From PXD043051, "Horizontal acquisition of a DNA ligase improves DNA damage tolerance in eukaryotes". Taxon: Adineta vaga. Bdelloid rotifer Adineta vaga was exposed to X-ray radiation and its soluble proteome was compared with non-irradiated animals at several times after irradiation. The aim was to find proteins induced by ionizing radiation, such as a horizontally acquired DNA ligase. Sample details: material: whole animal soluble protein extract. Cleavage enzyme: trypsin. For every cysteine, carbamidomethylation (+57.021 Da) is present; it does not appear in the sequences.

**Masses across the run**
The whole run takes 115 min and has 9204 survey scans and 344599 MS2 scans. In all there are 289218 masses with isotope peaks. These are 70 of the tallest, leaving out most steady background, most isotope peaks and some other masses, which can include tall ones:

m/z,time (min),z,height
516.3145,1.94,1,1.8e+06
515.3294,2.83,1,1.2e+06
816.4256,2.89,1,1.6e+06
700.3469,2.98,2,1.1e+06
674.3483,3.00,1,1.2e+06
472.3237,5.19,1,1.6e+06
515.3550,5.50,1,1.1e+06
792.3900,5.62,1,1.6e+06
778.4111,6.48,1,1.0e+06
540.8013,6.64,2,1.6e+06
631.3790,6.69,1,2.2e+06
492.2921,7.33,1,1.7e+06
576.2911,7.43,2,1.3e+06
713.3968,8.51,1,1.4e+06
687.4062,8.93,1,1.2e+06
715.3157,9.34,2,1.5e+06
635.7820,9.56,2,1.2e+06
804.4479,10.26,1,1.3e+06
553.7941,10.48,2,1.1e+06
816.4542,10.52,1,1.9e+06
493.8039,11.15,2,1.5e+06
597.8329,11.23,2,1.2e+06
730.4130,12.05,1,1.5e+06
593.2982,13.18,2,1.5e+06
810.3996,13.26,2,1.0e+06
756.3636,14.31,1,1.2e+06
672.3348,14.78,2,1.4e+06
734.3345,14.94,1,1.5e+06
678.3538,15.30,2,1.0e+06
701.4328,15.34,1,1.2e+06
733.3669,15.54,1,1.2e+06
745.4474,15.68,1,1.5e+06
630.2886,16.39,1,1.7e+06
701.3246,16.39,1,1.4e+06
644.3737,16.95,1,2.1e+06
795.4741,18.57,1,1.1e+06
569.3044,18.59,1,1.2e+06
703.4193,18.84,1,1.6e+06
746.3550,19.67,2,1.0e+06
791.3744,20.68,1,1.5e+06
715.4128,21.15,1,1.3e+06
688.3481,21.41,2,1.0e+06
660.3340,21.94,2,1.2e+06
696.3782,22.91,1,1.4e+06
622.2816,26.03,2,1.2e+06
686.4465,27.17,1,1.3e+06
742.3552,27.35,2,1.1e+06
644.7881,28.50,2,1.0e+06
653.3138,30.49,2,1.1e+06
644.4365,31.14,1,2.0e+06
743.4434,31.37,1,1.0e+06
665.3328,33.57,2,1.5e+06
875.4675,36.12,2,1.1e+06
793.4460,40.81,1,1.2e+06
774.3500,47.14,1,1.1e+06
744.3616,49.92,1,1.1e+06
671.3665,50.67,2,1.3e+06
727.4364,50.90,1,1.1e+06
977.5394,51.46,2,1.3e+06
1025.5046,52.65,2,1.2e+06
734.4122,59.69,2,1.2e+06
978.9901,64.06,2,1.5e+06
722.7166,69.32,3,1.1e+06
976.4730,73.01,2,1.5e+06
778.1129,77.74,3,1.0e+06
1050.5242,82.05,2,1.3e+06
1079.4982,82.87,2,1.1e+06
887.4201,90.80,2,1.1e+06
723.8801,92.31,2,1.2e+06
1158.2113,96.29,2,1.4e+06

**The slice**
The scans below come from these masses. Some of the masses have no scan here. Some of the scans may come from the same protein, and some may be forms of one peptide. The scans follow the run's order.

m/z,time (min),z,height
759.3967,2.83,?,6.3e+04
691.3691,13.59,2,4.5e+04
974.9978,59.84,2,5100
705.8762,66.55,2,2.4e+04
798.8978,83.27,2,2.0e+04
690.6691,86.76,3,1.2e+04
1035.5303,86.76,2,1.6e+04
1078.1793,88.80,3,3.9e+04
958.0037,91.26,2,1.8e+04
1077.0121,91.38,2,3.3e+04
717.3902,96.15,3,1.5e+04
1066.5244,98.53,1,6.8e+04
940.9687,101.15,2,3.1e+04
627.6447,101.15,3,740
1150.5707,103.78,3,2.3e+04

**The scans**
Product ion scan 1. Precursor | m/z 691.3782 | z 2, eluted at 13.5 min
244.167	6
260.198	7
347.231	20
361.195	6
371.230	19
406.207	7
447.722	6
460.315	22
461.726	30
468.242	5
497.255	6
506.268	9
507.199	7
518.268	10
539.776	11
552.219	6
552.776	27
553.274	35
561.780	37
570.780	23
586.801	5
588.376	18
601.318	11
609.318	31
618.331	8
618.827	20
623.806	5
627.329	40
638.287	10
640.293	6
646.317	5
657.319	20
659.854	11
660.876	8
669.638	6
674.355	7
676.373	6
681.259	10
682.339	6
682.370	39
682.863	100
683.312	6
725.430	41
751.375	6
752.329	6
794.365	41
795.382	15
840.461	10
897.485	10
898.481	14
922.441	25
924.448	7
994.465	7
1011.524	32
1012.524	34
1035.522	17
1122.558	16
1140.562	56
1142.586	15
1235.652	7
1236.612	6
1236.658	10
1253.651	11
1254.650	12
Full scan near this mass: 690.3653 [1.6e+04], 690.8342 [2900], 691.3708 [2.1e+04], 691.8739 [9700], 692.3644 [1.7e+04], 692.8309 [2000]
Peaks accounted for:
260.198 y2+
347.231 y3+
460.315 y4+
1011.524 y9+
506.268 y9++
371.230 b3+
518.268 b4+
922.441 b8+
461.726 b8++
1035.522 b9+
1122.558 b10+
561.780 b10++
1235.652 b11+
618.331 b11++
497.255 y9-H2O++
552.776 b10-H2O++
553.274 b10-NH3++
609.318 b11-H2O++
682.370 p-H2O++
682.863 p-NH3++
1012.524 y9+ M+1
1236.658 b11+ M+1
Candidate: EKIM[Oxidation]M[Oxidation]TGVLSLK
Chance of being right: 40%
Alternative assignments: something unlisted 60%
Source protein: a variant or close relative of Metal transporter CNNM2 (EDS130_LOCUS26855, A0A813SXC0, Adineta ricciae), if the peptide is right

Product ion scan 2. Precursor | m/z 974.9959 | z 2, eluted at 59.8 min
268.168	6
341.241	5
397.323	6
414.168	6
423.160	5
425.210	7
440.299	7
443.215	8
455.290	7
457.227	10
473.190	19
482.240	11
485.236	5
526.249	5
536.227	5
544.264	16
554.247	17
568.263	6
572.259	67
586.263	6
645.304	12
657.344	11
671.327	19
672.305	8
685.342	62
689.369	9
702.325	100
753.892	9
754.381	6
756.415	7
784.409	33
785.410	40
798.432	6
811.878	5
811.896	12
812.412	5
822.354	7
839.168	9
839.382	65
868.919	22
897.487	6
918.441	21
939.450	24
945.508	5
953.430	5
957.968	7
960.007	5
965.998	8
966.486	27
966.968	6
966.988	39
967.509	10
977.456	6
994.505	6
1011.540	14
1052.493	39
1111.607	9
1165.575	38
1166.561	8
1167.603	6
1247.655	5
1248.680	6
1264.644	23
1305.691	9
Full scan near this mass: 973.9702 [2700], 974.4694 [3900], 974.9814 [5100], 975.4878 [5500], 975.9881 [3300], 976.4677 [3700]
Peaks accounted for:
425.210 y3+
482.240 y4+
645.304 y5+
702.325 y6+
839.382 y7+
1052.493 y9+
1165.575 y10+
1264.644 y11+
689.369 y12++
753.892 y13++
868.919 y15++
918.441 y16++
443.215 b4+
572.259 b5+
685.342 b6+
784.409 b7+
897.487 b8+
1011.540 b9+
1247.655 b11+
822.354 y7-NH3+
554.247 b5-H2O+
994.505 b9-NH3+
754.381 b14-NH3++
544.264 a5+
657.344 a6+
756.415 a7+
965.998 p-H2O++
966.486 p-NH3++
455.290 internal-ELVL
457.227 internal-DELV
473.190 internal-DDEL
966.988 p-NH3++ M+1
Candidate: IVDDELVLNVHGYGYSR
Chance of being right: 99%
Source protein: Metal transporter CNNM2 (EDS130_LOCUS26855, A0A813SXC0, Adineta ricciae)

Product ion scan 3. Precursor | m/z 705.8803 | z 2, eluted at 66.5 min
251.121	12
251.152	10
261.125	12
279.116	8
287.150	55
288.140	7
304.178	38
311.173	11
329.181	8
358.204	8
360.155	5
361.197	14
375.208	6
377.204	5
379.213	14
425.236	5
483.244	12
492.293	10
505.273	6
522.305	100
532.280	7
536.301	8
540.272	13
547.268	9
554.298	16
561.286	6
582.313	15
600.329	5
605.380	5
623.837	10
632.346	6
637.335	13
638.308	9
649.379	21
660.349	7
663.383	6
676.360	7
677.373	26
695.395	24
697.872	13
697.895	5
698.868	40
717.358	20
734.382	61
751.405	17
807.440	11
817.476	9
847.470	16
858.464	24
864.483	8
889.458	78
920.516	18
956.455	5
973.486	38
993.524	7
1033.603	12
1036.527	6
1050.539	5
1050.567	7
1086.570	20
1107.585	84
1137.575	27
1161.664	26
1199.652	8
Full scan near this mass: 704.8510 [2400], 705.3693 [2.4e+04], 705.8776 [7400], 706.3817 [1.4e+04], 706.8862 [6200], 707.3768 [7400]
Peaks accounted for:
522.305 y4+
637.335 y5+
734.382 y6+
847.470 y7+
1107.585 y9+
554.298 y9++
632.346 y10++
304.178 b2+
677.373 b5+
889.458 b7+
1036.527 b8+
505.273 y4-NH3+
717.358 y6-NH3+
623.837 y10-NH3++
287.150 b2-NH3+
547.268 b4-NH3+
660.349 b5-NH3+
649.379 a5+
261.125 internal-PY
360.155 internal-PDF
Candidate: FRPYIPDFSLR
Chance of being right: 99%
Source protein: Metal transporter CNNM2 (EDS130_LOCUS26855, A0A813SXC0, Adineta ricciae)

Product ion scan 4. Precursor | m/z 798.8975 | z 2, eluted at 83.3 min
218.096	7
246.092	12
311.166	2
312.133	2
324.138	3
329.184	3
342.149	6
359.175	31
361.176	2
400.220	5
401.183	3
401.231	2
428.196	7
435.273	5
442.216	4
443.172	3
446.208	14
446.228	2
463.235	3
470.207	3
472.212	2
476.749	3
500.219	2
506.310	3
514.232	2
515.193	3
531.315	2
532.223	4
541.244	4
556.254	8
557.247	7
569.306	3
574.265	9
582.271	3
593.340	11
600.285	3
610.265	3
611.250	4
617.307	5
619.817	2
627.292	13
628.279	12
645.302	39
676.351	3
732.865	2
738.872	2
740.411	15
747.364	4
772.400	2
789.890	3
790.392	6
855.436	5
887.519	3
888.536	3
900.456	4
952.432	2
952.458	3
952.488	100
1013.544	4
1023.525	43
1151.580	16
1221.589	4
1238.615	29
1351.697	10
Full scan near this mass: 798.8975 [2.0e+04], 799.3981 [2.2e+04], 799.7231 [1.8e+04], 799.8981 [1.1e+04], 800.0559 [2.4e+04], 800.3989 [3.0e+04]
Peaks accounted for:
435.273 y3+
506.310 y4+
593.340 y5+
740.411 y6+
855.436 y7+
952.488 y8+
476.749 y8++
1023.525 y9+
1151.580 y10+
1238.615 y11+
619.817 y11++
1351.697 y12+
676.351 y12++
246.092 b2+
359.175 b3+
446.208 b4+
574.265 b5+
645.302 b6+
1221.589 y11-NH3+
732.865 y13-H2O++
342.149 b3-NH3+
428.196 b4-H2O+
556.254 b5-H2O+
557.247 b5-NH3+
627.292 b6-H2O+
628.279 b6-NH3+
218.096 a2+
617.307 a6+
789.890 p-H2O++
790.392 p-NH3++
329.184 internal-LSQ
400.220 internal-LSQA
Candidate: NMLSQAPDFSAFLR
Chance of being right: 65%
Alternative assignments: NMLSQAPDFSAFIR 30%
These differ only by I and L, which have the same mass.
Source protein: Metal transporter CNNM2 (EDS130_LOCUS26855, A0A813SXC0, Adineta ricciae)

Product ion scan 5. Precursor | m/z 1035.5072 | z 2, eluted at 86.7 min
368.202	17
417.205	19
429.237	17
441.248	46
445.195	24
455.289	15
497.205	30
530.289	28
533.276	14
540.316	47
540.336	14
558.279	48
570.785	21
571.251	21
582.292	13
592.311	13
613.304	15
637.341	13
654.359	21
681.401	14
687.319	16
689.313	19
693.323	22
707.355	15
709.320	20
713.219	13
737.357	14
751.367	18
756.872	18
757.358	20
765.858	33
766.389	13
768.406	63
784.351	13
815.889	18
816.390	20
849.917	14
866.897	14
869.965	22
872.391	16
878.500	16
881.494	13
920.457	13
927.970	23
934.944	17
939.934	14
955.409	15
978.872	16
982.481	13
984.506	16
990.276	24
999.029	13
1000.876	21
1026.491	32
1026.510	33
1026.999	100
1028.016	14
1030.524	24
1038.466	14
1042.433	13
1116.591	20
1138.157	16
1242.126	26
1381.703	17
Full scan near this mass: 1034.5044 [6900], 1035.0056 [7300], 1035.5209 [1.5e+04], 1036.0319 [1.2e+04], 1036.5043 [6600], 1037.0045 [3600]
Peaks accounted for:
441.248 y3+
540.316 y4+
654.359 y5+
768.406 y6+
881.494 y7+
1381.703 y11+
756.872 y12++
869.965 y14++
445.195 b4+
558.279 b5+
689.313 b6+
955.409 b8+
1042.433 b9+
765.858 b13++
637.341 y5-NH3+
751.367 y6-NH3+
1026.491 p-H2O++
1026.999 p-NH3++
429.237 internal-SDLL
Candidate: ESDLLMEHSFLNNVFFK
Chance of being right: 99%
Source protein: Cytochrome c oxidase subunit 3 (COX3, J7KEE7, Adineta vaga)

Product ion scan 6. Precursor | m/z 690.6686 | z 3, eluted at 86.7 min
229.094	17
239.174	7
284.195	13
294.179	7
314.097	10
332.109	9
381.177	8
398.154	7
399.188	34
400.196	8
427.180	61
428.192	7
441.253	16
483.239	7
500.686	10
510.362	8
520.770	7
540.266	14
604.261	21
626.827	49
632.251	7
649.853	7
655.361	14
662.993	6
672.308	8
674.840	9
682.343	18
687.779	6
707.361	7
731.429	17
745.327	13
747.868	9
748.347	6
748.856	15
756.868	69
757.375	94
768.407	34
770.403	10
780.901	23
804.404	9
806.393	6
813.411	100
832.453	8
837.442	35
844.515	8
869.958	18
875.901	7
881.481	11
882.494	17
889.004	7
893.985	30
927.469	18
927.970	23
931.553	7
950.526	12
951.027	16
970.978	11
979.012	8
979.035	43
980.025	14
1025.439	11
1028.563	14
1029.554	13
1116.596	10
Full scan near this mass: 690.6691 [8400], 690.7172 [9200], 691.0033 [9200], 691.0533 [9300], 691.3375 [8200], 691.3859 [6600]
The same neutral mass as scan 5, in a different charge state and at about the same time. The peaks in common include that scan's y3+, y6+, y7+, y12++ and y14++.
Peaks accounted for:
294.179 y2+
441.253 y3+
768.407 y6+
881.481 y7+
1028.563 y8+
626.827 y10++
756.868 y12++
813.411 y13++
869.958 y14++
927.469 y15++
970.978 y16++
332.109 b3+
682.343 y11-H2O++
747.868 y12-H2O++
748.347 y12-NH3++
804.404 y13-H2O++
314.097 b3-H2O+
427.180 b4-H2O+
540.266 b5-H2O+
229.094 internal-NN
757.375 y12++ M+1
927.970 y15++ M+1
Candidate: ESDLLMEHSFLNNVFFK
Chance of being right: 99%
Source protein: Cytochrome c oxidase subunit 3 (COX3, J7KEE7, Adineta vaga)

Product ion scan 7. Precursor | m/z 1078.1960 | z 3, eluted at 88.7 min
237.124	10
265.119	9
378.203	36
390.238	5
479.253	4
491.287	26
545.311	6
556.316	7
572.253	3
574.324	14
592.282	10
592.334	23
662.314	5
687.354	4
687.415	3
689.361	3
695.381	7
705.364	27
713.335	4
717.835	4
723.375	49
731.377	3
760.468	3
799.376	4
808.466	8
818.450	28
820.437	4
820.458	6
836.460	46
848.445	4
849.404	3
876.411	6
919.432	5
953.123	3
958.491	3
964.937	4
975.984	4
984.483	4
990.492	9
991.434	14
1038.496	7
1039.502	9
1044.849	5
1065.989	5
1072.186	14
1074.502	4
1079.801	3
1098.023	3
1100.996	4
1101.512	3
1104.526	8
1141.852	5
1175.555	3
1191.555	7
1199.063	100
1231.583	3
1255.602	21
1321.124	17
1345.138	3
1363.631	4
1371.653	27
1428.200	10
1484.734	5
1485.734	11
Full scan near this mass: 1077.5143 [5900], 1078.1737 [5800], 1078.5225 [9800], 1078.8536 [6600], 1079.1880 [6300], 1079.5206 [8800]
Peaks accounted for: no ion series assigned
Candidate: no confident match

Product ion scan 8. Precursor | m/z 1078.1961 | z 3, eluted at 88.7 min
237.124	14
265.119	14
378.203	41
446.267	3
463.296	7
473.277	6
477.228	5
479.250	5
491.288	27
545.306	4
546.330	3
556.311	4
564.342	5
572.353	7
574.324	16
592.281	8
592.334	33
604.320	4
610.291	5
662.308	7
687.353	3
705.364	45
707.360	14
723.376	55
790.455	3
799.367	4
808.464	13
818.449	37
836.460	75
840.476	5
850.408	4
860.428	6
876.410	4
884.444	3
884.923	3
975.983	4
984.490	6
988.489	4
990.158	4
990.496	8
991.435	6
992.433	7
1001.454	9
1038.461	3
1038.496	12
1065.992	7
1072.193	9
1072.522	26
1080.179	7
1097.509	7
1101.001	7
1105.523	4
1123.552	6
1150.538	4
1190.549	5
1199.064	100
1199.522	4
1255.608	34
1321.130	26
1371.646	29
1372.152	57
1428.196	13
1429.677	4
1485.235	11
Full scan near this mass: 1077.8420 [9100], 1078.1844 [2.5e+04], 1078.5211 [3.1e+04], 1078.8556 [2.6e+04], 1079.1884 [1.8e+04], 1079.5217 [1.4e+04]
Peaks accounted for: no ion series assigned
Candidate: no confident match

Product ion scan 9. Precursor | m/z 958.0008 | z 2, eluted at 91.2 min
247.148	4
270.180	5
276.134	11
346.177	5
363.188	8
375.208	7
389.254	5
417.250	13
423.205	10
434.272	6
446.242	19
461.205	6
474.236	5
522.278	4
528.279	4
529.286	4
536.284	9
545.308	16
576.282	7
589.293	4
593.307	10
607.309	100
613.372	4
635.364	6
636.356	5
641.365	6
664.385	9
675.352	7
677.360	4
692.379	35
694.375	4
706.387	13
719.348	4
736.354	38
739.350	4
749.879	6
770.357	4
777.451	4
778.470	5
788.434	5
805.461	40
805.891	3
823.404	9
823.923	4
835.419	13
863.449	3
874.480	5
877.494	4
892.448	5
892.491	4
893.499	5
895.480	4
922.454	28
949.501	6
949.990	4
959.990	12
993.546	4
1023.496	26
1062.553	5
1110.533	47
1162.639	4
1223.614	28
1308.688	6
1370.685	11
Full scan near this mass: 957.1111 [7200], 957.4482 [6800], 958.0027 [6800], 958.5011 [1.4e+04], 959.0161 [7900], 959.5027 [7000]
Peaks accounted for:
363.188 y3+
607.309 y5+
736.354 y6+
835.419 y7+
922.454 y8+
1023.496 y9+
1110.533 y10+
1223.614 y11+
1370.685 y12+
749.879 y13++
823.404 y14++
270.180 b3+
417.250 b4+
545.308 b5+
692.379 b6+
805.461 b7+
892.491 b8+
993.546 b9+
1308.688 b12+
589.293 y5-H2O+
528.279 b5-NH3+
675.352 b6-NH3+
788.434 b7-NH3+
874.480 b8-H2O+
1062.553 b10-H2O+
389.254 a4+
664.385 a6+
276.134 internal-FQ
346.177 internal-PFT
423.205 internal-FQF
446.242 internal-AVFQ
461.205 internal-PFTD
536.284 internal-FQFL
Candidate: VAVFQFLSTSVEPFTDK
Chance of being right: 99%
Source protein: Metal transporter CNNM2 (EDS130_LOCUS26855, A0A813SXC0, Adineta ricciae)

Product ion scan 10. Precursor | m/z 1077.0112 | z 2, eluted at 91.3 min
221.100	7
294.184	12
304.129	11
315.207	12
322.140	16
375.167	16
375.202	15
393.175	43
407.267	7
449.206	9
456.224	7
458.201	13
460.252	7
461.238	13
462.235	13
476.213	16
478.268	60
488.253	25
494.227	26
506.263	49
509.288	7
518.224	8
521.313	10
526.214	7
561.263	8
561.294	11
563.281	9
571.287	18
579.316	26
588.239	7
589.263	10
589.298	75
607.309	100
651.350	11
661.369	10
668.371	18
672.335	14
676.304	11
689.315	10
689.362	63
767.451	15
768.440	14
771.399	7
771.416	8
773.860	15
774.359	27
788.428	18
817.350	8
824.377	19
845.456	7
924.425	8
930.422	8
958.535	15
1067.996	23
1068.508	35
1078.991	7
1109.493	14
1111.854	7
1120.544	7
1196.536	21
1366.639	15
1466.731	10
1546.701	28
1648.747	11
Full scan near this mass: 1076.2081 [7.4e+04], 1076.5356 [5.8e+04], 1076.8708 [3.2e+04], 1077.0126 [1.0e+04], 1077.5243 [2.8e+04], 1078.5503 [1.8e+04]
Peaks accounted for:
294.184 y2+
407.267 y3+
521.313 y4+
668.371 y5+
767.451 y6+
1546.701 y13+
773.860 y13++
824.377 y14++
322.140 b3+
393.175 b4+
506.263 b5+
607.309 b6+
651.350 y5-NH3+
304.129 b3-H2O+
375.167 b4-H2O+
488.253 b5-H2O+
589.298 b6-H2O+
478.268 a5+
579.316 a6+
1067.996 p-H2O++
1068.508 p-NH3++
375.202 internal-FNL
476.213 internal-DVFN
774.359 y13++ M+1
Candidate: YGTAITPDDSSYDVFNLFK
Chance of being right: 99%
Source protein: Metal transporter CNNM2 (EDS130_LOCUS26855, A0A813SXC0, Adineta ricciae)

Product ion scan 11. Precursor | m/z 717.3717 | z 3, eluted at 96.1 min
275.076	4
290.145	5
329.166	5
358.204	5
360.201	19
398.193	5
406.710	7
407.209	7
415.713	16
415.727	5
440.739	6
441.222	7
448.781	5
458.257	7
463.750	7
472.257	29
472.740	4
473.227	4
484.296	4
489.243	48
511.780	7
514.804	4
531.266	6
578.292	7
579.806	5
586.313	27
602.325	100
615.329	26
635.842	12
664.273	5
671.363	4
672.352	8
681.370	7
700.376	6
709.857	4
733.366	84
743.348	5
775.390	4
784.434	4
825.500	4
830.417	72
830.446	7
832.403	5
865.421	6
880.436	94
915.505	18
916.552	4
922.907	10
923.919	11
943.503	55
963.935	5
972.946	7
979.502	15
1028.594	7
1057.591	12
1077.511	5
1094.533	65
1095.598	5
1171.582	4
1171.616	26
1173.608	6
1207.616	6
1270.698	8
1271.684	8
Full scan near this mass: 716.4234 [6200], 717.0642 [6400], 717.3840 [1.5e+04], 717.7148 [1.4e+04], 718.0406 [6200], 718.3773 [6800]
Peaks accounted for:
360.201 y3+
489.243 y4+
602.325 y5+
733.366 y6+
880.436 y7+
979.502 y8+
1094.533 y9+
1207.616 y10+
615.329 b5+
830.417 b7+
415.713 b7++
943.503 b8+
472.257 b8++
1171.616 b10+
586.313 b10++
1270.698 b11+
635.842 b11++
1077.511 y9-NH3+
406.710 b7-H2O++
700.376 b12-H2O++
915.505 a8+
407.209 b7-H2O++ M+1
Candidate: IRDVMTNLIDVFMLEANR
Chance of being right: 99%
Source protein: Metal transporter CNNM2 (EDS130_LOCUS26855, A0A813SXC0, Adineta ricciae)

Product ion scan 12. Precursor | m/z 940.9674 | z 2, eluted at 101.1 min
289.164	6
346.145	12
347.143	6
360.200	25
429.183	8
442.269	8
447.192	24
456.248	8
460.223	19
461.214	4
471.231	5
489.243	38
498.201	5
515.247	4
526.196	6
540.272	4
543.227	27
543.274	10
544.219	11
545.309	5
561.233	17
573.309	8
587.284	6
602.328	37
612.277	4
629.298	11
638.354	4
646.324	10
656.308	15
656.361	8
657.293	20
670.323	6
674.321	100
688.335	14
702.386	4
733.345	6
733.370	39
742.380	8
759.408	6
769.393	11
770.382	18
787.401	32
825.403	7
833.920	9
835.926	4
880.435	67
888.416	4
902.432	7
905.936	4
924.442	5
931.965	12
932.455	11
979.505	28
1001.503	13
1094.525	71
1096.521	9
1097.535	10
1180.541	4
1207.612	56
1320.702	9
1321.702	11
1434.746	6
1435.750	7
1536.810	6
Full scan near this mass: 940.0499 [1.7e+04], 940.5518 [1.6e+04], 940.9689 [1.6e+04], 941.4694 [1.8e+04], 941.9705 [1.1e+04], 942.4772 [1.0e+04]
Compared with scan 11, this peptide measures about 269.17 Da lighter. The peaks in common include that scan's y3+, y4+, y5+, y6+, y7+, y8+, y9+ and y10+. Moved by the same mass: that scan's b7+ to 561.233 (b5+ here), b8+ to 674.321 (b6+ here), b10+ to 902.432 (b8+ here), b11+ to 1001.503 (b9+ here).
Peaks accounted for:
289.164 y2+
360.200 y3+
489.243 y4+
602.328 y5+
733.370 y6+
880.435 y7+
979.505 y8+
1094.525 y9+
1207.612 y10+
1320.702 y11+
1434.746 y12+
833.920 y14++
346.145 b3+
447.192 b4+
561.233 b5+
674.321 b6+
787.401 b7+
902.432 b8+
1001.503 b9+
471.231 y4-H2O+
825.403 y14-NH3++
429.183 b4-H2O+
543.227 b5-H2O+
656.308 b6-H2O+
657.293 b6-NH3+
769.393 b7-H2O+
770.382 b7-NH3+
646.324 a6+
759.408 a7+
931.965 p-H2O++
932.455 p-NH3++
442.269 internal-TNLI
456.248 internal-NLID
460.223 internal-MTNL
1321.702 y11+ M+1
1435.750 y12+ M+1
Candidate: DVMTNLIDVFMLEANR
Chance of being right: 99%
Source protein: Metal transporter CNNM2 (EDS130_LOCUS26855, A0A813SXC0, Adineta ricciae)

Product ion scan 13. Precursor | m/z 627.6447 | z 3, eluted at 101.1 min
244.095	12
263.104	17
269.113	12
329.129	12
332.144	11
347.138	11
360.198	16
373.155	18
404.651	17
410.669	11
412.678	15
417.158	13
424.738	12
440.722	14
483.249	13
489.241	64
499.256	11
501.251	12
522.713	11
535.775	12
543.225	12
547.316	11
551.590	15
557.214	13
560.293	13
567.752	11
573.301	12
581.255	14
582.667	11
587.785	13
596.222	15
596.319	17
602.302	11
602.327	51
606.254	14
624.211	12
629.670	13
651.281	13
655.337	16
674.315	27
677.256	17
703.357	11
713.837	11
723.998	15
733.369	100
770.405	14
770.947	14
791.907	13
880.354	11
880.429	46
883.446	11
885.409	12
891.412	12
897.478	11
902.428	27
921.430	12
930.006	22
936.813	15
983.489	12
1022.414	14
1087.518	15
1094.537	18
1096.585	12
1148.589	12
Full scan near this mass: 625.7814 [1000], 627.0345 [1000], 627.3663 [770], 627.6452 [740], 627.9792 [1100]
The same neutral mass as scan 12, in a different charge state and at about the same time. Shared peaks include scan 12's b6+, b8+, y3+, y4+, y5+, y6+, y7+ and y9+.
Peaks accounted for:
360.198 y3+
489.241 y4+
602.327 y5+
733.369 y6+
880.429 y7+
440.722 y7++
1094.537 y9+
883.446 y15++
674.315 b6+
902.428 b8+
543.225 b5-H2O+
885.409 b8-NH3+
983.489 b9-H2O+
329.129 internal-MTN-H2O
347.138 internal-MTN
Candidate: DVMTNLIDVFMLEANR
Chance of being right: 99%
Source protein: Metal transporter CNNM2 (EDS130_LOCUS26855, A0A813SXC0, Adineta ricciae)

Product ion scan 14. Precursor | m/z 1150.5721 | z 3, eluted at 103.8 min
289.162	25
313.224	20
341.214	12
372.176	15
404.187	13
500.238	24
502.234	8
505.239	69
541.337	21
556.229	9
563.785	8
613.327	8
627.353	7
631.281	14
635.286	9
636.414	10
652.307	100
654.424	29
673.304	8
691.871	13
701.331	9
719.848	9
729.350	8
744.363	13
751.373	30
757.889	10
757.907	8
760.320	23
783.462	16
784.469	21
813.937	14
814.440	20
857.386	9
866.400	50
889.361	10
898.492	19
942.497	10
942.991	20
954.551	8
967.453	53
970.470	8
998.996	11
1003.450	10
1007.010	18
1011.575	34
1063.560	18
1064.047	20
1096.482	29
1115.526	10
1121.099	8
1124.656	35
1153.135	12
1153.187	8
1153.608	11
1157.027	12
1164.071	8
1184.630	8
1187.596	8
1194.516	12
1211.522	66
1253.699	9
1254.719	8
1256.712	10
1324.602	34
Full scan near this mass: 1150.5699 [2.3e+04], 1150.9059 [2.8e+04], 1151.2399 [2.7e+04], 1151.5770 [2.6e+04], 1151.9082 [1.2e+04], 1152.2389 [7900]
Peaks accounted for:
289.162 y2+
404.187 y3+
505.239 y4+
652.307 y5+
751.373 y6+
866.400 y7+
967.453 y8+
1096.482 y9+
1211.522 y10+
1324.602 y11+
341.214 b4+
541.337 b6+
654.424 b7+
783.462 b8+
898.492 b9+
1011.575 b10+
1124.656 b11+
1253.699 b12+
635.286 y5-NH3+
636.414 b7-H2O+
313.224 a4+
372.176 internal-IEE
500.238 internal-IQEE
502.234 internal-EMIQ
Candidate: AVGIVTLEDIIEEMIQEEIIDETDVFTDNR
Chance of being right: 99%
Source protein: Metal transporter CNNM2 (EDS130_LOCUS26855, A0A813SXC0, Adineta ricciae)

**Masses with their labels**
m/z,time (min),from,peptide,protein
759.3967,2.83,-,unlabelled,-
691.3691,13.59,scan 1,EKIM[Oxidation]M[Oxidation]TGVLSLK (only a guess),"a variant or close relative of Metal transporter CNNM2 (A0A813SXC0), if the peptide is right"
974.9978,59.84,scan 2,IVDDELVLNVHGYGYSR,Metal transporter CNNM2 (A0A813SXC0)
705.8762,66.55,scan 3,FRPYIPDFSLR,Metal transporter CNNM2 (A0A813SXC0)
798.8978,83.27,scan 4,NMLSQAPDFSAFLR (I or L uncertain),Metal transporter CNNM2 (A0A813SXC0)
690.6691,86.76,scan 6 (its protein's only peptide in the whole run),ESDLLMEHSFLNNVFFK,COX3 (rests on one peptide)
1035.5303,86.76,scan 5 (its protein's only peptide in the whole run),ESDLLMEHSFLNNVFFK,COX3 (rests on one peptide)
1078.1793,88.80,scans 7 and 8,unlabelled,-
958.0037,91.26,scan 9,VAVFQFLSTSVEPFTDK,Metal transporter CNNM2 (A0A813SXC0)
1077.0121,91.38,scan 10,YGTAITPDDSSYDVFNLFK,Metal transporter CNNM2 (A0A813SXC0)
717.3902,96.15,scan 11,IRDVMTNLIDVFMLEANR,Metal transporter CNNM2 (A0A813SXC0)
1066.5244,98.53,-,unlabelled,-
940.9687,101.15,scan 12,DVMTNLIDVFMLEANR,Metal transporter CNNM2 (A0A813SXC0)
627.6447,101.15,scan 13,DVMTNLIDVFMLEANR,Metal transporter CNNM2 (A0A813SXC0)
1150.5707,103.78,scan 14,AVGIVTLEDIIEEMIQEEIIDETDVFTDNR,Metal transporter CNNM2 (A0A813SXC0)

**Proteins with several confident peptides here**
- Scans 2, 3, 4, 9, 10, 11, 12, 13 and 14: 8 peptides of Metal transporter CNNM2 (EDS130_LOCUS26855, A0A813SXC0, Adineta ricciae). These scans cover residues 385-419, 462-480, 504-533, 538-551, 567-583 and 677-687 of its 857 residues. Scan 1 may belong here too.